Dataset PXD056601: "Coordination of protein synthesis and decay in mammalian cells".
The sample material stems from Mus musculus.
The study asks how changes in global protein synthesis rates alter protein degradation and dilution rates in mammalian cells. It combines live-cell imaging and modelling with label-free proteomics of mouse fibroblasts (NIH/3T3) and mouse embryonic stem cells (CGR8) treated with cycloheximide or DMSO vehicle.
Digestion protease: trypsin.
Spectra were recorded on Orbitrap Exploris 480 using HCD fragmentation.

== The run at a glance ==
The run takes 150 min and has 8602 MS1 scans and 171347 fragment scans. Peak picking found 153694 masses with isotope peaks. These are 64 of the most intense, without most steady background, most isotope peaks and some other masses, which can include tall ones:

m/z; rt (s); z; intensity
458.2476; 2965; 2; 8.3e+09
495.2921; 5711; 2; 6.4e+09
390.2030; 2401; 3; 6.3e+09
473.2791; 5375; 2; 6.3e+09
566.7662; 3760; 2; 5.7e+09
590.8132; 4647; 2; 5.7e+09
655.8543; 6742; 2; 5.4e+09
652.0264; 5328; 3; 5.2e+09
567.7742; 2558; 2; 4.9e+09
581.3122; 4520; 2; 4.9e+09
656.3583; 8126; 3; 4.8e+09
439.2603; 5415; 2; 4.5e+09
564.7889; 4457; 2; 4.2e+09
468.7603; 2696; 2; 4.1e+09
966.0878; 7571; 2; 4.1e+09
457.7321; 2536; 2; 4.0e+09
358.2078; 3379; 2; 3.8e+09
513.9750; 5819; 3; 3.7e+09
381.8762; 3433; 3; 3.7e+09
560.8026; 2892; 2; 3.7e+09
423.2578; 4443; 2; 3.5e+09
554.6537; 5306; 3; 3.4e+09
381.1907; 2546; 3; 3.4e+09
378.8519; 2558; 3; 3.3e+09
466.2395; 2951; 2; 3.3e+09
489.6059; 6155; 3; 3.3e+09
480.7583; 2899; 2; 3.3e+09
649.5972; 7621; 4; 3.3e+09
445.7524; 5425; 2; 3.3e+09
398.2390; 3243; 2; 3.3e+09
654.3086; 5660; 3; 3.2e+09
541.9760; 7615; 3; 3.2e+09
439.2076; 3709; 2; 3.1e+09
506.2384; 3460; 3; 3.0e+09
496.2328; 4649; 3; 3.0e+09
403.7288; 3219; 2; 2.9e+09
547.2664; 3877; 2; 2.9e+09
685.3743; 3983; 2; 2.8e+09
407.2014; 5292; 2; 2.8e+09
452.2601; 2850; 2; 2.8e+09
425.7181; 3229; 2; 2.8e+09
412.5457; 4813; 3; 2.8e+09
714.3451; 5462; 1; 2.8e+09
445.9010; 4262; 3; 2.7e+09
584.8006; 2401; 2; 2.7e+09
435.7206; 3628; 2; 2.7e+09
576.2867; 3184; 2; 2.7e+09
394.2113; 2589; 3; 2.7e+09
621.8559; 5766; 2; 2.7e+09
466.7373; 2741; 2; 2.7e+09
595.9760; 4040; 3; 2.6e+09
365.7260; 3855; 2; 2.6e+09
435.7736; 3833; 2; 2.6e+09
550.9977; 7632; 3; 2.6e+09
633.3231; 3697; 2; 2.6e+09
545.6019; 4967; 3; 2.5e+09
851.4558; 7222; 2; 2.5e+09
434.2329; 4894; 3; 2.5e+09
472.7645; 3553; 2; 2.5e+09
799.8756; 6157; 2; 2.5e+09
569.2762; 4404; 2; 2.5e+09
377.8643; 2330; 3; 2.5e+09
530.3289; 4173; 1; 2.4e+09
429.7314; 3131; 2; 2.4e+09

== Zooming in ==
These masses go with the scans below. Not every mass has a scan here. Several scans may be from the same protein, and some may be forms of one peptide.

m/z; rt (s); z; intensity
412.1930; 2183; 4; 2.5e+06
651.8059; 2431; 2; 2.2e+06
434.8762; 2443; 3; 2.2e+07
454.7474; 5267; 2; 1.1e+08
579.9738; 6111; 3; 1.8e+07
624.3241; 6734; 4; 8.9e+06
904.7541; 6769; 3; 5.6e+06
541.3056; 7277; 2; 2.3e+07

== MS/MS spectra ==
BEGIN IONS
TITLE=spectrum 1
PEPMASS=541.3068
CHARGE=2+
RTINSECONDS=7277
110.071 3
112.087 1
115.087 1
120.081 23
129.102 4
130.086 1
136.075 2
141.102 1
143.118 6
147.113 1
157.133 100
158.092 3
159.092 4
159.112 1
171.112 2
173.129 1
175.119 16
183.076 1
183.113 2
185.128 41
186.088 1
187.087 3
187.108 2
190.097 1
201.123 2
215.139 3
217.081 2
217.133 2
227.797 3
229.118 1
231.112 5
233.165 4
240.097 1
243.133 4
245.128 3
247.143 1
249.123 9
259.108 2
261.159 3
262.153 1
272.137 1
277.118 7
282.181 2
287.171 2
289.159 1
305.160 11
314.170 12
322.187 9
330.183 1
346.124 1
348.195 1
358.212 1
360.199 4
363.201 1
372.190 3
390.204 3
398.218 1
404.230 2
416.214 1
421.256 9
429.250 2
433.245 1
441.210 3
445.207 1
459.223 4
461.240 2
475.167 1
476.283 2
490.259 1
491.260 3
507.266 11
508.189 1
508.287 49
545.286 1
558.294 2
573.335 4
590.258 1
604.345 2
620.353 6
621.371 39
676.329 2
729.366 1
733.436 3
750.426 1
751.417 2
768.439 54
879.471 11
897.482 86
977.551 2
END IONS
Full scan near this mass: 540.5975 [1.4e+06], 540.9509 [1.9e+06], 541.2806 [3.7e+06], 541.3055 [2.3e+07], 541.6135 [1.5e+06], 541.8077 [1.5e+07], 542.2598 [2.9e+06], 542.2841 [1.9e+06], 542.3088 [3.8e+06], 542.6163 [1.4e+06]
Potential peptides:
  AIEFLSVFR (0.99)
Source protein: tRNA (guanine(37)-N(1))-methyltransferase (Trmt5, Q9D0C4)
Identified fragments:
175.12  y1
322.19  y2
421.26  y3
508.29  y4
621.37  y5
768.44  y6
897.48  y7
185.13  b2
314.17  b3
461.24  b4
158.09  y1-NH3
305.16  y2-NH3
404.23  y3-NH3
491.26  y4-NH3
604.35  y5-NH3
750.43  y6-H2O
751.42  y6-NH3
879.47  y7-H2O
157.13  a2
433.25  a4
159.11  int SV-CO
173.13  int LS-CO
183.11  int LS-H2O
187.11  int SV
201.12  int LS
215.14  int IE-CO
233.17  int FL-CO
243.13  int IE
247.14  int VF
249.12  int EF-CO
259.11  int EF-H2O
261.16  int FL
277.12  int EF
372.19  int IEF-H2O
390.20  int IEF
112.09  Imm-R-NH3
120.08  Imm-F
Likely also present: AVTDEEPFLIFANR, charge 3, m/z 541.28; its peaks: b2 171.11, y2 289.16, y3 360.20, y4 507.27, y5 620.35, y6 733.44, y8 977.55

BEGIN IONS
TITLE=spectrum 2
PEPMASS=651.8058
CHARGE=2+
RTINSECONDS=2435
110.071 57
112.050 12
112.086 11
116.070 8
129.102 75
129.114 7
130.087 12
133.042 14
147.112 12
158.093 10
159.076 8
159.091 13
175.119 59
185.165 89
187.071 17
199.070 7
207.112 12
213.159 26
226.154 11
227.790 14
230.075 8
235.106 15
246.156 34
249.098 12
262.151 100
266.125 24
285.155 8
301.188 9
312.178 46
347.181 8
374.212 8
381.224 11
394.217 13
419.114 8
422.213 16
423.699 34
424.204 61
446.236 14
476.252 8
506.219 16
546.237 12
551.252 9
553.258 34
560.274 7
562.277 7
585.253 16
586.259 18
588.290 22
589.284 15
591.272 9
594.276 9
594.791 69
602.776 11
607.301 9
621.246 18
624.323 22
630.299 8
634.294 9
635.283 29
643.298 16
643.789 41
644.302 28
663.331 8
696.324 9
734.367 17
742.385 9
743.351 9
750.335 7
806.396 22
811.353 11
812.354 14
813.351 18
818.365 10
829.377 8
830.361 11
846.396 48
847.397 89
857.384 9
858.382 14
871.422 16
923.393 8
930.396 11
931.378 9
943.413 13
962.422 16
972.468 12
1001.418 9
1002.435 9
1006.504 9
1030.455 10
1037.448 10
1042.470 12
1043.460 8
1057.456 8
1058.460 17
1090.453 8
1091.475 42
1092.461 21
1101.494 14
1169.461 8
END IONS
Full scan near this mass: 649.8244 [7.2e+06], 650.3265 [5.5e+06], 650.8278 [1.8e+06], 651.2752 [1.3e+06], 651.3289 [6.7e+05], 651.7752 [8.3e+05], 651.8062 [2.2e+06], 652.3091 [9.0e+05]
Potential peptides:
  VIEDPKDEDSR (0.90)
Source protein: tRNA (guanine(37)-N(1))-methyltransferase (Trmt5, Q9D0C4)
Identified fragments:
175.12  y1
262.15  y2
506.22  y4
621.25  y5
846.40  y7
423.70  y7²⁺
1090.45  y9
213.16  b2
158.09  y1-NH3
943.41  y8-H2O
185.17  a2
643.30  parent-NH3²⁺
585.25  int PKDED
112.09  Imm-R-NH3
129.11  Imm-R

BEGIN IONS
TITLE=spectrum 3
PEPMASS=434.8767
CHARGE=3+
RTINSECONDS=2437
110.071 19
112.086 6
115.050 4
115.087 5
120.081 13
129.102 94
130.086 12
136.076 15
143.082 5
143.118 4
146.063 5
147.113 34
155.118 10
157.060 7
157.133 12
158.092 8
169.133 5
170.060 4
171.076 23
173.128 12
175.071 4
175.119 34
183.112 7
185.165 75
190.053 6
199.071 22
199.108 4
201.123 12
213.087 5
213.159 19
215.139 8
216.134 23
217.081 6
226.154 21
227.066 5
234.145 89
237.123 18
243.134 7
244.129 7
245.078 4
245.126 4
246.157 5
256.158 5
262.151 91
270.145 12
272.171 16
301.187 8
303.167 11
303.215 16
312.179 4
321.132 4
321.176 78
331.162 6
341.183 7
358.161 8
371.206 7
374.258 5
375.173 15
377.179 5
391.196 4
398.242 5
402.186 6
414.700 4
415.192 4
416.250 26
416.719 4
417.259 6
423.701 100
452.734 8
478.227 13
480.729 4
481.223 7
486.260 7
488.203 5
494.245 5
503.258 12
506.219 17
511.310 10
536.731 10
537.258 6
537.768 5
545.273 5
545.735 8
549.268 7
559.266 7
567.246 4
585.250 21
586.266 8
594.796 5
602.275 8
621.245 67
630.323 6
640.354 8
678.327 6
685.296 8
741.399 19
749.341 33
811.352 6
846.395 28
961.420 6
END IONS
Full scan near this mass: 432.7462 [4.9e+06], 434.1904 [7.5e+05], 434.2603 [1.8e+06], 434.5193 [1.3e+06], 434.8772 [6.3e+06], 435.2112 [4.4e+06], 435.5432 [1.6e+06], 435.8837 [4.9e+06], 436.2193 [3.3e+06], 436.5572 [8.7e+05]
The same neutral mass as scan 2, in a different charge state and at about the same time. Recurring here: scan 2's b2, y1, y2, y4, y5, y7 and y7²⁺.
Potential peptides:
  VIEDPKDEDSR (0.99)
Source protein: tRNA (guanine(37)-N(1))-methyltransferase (Trmt5, Q9D0C4)
Identified fragments:
175.12  y1
262.15  y2
377.18  y3
506.22  y4
621.25  y5
749.34  y6
375.17  y6²⁺
846.40  y7
423.70  y7²⁺
961.42  y8
545.74  y9²⁺
602.28  y10²⁺
213.16  b2
158.09  y1-NH3
245.13  y2-NH3
488.20  y4-H2O
414.70  y7-H2O²⁺
415.19  y7-NH3²⁺
536.73  y9-H2O²⁺
185.17  a2
341.18  int DPK
358.16  int IED
585.25  int PKDED
112.09  Imm-R-NH3

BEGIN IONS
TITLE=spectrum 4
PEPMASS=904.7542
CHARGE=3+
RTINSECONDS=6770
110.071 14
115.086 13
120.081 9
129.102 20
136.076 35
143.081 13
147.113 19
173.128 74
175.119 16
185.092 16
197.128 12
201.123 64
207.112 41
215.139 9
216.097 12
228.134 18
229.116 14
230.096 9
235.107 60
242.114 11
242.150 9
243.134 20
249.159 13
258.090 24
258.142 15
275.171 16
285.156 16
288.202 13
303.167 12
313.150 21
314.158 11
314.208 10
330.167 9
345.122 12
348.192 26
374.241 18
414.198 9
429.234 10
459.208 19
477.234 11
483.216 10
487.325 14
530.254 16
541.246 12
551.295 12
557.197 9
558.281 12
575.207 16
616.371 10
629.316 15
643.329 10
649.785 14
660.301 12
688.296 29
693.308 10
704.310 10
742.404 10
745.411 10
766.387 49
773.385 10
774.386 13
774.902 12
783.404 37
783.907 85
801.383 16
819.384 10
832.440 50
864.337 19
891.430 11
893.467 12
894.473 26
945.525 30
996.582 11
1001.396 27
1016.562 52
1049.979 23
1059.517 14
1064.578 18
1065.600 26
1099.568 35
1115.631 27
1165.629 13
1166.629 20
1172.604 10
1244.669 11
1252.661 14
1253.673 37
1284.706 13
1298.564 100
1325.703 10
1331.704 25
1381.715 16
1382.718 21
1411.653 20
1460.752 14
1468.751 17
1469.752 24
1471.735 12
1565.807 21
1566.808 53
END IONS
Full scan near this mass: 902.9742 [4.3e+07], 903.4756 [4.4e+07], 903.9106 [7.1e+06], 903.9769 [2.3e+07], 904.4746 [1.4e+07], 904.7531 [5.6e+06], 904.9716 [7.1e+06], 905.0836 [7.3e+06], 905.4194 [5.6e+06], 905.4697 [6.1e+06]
Potential peptides:
  SLLDGQPC[Carbamidomethyl]STELLPTVHC[Carbamidomethyl]YC[Carbamidomethyl]FSK (0.99)
Source protein: tRNA (guanine(37)-N(1))-methyltransferase (Trmt5, Q9D0C4)
Identified fragments:
147.11  y1
541.25  y4
704.31  y5
864.34  y6
1001.40  y7
1298.56  y10
649.79  y10²⁺
1411.65  y11
1049.98  y17²⁺
201.12  b2
314.21  b3
429.23  b4
129.10  y1-H2O
173.13  a2
345.12  int PC[Carbamidomethyl]S
414.20  int LDGQ
688.30  int PC[Carbamidomethyl]STEL
110.07  Imm-H
120.08  Imm-F
136.08  Imm-Y

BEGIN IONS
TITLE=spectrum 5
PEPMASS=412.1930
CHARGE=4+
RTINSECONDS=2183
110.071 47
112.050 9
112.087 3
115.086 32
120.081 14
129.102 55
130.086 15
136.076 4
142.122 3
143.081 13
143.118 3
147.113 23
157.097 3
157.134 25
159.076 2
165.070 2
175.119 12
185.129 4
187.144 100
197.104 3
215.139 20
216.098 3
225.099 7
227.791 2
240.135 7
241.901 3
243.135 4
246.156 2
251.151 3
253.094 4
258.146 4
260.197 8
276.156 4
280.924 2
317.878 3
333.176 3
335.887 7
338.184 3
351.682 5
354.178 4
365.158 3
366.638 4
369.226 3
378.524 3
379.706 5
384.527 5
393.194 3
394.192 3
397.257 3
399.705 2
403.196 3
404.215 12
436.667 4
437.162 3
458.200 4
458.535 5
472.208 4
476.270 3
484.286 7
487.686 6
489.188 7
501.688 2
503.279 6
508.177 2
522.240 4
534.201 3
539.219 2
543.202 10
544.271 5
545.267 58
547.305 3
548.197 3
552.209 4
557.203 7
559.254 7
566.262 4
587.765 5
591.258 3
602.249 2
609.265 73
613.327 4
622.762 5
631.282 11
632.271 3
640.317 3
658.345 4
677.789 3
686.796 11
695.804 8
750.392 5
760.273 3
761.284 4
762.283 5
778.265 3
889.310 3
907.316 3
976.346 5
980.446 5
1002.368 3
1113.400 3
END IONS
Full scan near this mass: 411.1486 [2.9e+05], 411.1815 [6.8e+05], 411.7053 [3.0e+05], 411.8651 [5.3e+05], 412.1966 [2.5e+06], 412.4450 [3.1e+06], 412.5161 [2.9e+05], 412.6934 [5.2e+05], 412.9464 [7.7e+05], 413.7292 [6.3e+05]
Potential peptides:
  AAIESGHDDHESHIK (0.99)
Source protein: Zinc finger protein 532 (Znf532, Q6NXK2)
Identified fragments:
147.11  y1
260.20  y2
397.26  y3
484.29  y4
613.33  y5
750.39  y6
980.45  y8
559.25  y9²⁺
587.77  y10²⁺
631.28  y11²⁺
695.80  y12²⁺
143.08  b2
129.10  y1-H2O
130.09  y1-NH3
622.76  y11-NH3²⁺
686.80  y12-H2O²⁺
115.09  a2
338.18  int SHI
110.07  Imm-H

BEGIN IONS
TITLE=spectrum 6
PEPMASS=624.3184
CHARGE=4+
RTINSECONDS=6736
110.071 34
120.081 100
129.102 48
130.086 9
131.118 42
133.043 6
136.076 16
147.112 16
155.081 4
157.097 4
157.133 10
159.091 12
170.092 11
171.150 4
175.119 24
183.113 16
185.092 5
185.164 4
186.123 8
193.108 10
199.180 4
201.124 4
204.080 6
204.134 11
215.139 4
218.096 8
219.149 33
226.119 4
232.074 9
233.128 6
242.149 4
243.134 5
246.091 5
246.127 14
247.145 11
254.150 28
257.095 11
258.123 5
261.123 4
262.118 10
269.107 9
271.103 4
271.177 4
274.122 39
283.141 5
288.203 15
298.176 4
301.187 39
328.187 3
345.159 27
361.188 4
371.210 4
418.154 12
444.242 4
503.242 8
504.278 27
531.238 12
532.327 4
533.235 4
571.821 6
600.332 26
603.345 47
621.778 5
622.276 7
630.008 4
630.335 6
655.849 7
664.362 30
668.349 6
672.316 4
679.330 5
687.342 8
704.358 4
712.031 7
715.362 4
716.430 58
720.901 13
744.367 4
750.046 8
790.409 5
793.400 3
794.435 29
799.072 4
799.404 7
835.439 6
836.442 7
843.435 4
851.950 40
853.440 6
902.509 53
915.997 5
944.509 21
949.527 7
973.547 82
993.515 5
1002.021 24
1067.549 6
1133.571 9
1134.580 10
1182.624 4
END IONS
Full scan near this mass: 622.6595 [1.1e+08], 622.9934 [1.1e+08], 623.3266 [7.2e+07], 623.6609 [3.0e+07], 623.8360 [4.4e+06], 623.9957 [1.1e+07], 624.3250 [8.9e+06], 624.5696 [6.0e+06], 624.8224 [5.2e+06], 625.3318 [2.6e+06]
Potential peptides:
  VFNMDGKDFIQGPVREELMLR (0.99)
Source protein: tRNA (guanine(37)-N(1))-methyltransferase (Trmt5, Q9D0C4)
Identified fragments:
175.12  y1
288.20  y2
532.33  y4
790.41  y6
571.82  y9²⁺
600.33  y10²⁺
664.36  y11²⁺
720.90  y12²⁺
794.44  y13²⁺
851.95  y14²⁺
916.00  y15²⁺
944.51  y16²⁺
630.01  y16³⁺
1002.02  y17²⁺
668.35  y17³⁺
1067.55  y18²⁺
712.03  y18³⁺
750.05  y19³⁺
799.07  y20³⁺
247.15  b2
361.19  b3
271.18  y2-NH3
1182.62  y10-NH3
655.85  y11-NH3²⁺
843.44  y14-NH3²⁺
993.52  y17-NH3²⁺
219.15  a2
254.15  int GPV
283.14  int QGP
504.28  int KDFI
120.08  Imm-F
799.40  y20³⁺+i

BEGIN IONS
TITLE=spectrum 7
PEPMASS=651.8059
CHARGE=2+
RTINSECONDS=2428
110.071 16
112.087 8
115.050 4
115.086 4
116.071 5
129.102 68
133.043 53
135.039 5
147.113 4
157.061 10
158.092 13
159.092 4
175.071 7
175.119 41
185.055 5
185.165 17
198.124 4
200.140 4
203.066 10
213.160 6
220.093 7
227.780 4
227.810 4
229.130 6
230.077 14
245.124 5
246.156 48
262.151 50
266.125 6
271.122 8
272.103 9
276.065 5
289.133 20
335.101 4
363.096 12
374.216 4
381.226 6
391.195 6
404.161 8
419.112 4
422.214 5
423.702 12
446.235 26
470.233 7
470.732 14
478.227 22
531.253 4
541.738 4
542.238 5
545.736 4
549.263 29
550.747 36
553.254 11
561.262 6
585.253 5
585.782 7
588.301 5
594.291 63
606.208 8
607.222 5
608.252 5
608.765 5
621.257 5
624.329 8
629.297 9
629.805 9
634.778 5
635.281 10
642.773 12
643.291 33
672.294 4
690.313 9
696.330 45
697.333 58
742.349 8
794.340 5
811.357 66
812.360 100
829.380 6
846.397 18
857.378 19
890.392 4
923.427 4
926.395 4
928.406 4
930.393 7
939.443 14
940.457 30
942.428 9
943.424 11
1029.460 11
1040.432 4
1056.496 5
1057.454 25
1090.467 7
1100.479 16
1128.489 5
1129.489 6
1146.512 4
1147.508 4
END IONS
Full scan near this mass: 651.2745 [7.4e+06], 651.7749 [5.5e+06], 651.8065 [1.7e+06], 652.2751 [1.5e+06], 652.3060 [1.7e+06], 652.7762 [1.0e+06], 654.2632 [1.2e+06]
The same precursor as scan 2 and at about the same time. Recurring here: that scan's b2, y1, y2, y7, y7²⁺ and y9.
Potential peptides:
  VIEDPKDEDSR (0.90)
Source protein: tRNA (guanine(37)-N(1))-methyltransferase (Trmt5, Q9D0C4)
Identified fragments:
175.12  y1
262.15  y2
846.40  y7
423.70  y7²⁺
1090.47  y9
545.74  y9²⁺
213.16  b2
158.09  y1-NH3
245.12  y2-NH3
829.38  y7-NH3
943.42  y8-H2O
185.17  a2
643.29  parent-NH3²⁺
112.09  Imm-R-NH3
Likely also present: SDC[Carbamidomethyl]KDFASESR, charge 2, m/z 651.27; its peaks: b2 203.07, b3 363.10, y3 391.20, y4 478.23, y5 549.26, y6 696.33, y7 811.36

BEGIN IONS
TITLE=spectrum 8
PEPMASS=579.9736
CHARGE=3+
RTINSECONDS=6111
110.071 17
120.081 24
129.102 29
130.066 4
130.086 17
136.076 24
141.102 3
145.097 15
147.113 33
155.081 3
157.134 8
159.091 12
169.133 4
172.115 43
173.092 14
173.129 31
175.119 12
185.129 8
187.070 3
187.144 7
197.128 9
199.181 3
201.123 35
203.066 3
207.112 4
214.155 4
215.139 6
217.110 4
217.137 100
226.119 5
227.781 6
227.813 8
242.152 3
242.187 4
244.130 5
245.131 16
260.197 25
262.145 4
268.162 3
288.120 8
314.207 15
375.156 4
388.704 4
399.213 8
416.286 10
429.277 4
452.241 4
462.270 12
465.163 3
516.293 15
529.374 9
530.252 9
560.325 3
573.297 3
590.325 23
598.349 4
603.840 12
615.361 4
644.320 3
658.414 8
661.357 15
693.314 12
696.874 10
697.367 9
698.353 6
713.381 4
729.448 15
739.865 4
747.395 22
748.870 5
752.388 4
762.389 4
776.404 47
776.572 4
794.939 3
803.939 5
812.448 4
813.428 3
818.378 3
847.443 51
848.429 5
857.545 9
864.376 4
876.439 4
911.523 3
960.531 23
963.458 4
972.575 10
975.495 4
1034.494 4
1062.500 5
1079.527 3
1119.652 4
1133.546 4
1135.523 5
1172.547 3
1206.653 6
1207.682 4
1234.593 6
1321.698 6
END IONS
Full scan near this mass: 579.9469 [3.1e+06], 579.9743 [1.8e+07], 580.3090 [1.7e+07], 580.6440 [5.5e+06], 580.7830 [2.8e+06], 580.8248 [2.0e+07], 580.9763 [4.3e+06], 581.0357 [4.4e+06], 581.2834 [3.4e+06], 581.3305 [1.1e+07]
Potential peptides:
  MLTADSFDKAELGVLK (0.99)
Source protein: tRNA (guanine(37)-N(1))-methyltransferase (Trmt5, Q9D0C4)
Identified fragments:
147.11  y1
260.20  y2
416.29  y4
529.37  y5
658.41  y6
729.45  y7
857.55  y8
429.28  y8²⁺
972.58  y9
1119.65  y10
560.33  y10²⁺
603.84  y11²⁺
1321.70  y12
661.36  y12²⁺
696.87  y13²⁺
747.40  y14²⁺
803.94  y15²⁺
245.13  b2
739.87  b14²⁺
129.10  y1-H2O
130.09  y1-NH3
242.19  y2-H2O
794.94  y15-H2O²⁺
1062.50  b10-H2O
217.14  a2
288.12  int TAD
465.16  int DSFD
120.08  Imm-F

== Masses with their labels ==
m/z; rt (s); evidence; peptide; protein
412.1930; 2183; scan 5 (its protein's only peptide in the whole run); AAIESGHDDHESHIK; Znf532 (rests on one peptide)
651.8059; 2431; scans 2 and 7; VIEDPKDEDSR; Trmt5
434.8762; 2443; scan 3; VIEDPKDEDSR; Trmt5
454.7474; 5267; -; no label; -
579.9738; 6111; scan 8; MLTADSFDKAELGVLK; Trmt5
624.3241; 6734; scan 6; VFNMDGKDFIQGPVREELMLR; Trmt5
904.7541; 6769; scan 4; SLLDGQPC[Carbamidomethyl]STELLPTVHC[Carbamidomethyl]YC[Carbamidomethyl]FSK; Trmt5
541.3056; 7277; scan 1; AIEFLSVFR; Trmt5

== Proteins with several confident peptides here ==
- Scans 1, 2, 3, 4, 6, 7 and 8: 5 peptides of tRNA (guanine(37)-N(1))-methyltransferase (Trmt5, Q9D0C4). These scans cover residues 119-129, 138-153, 344-364 and 385-416 of its 501 residues.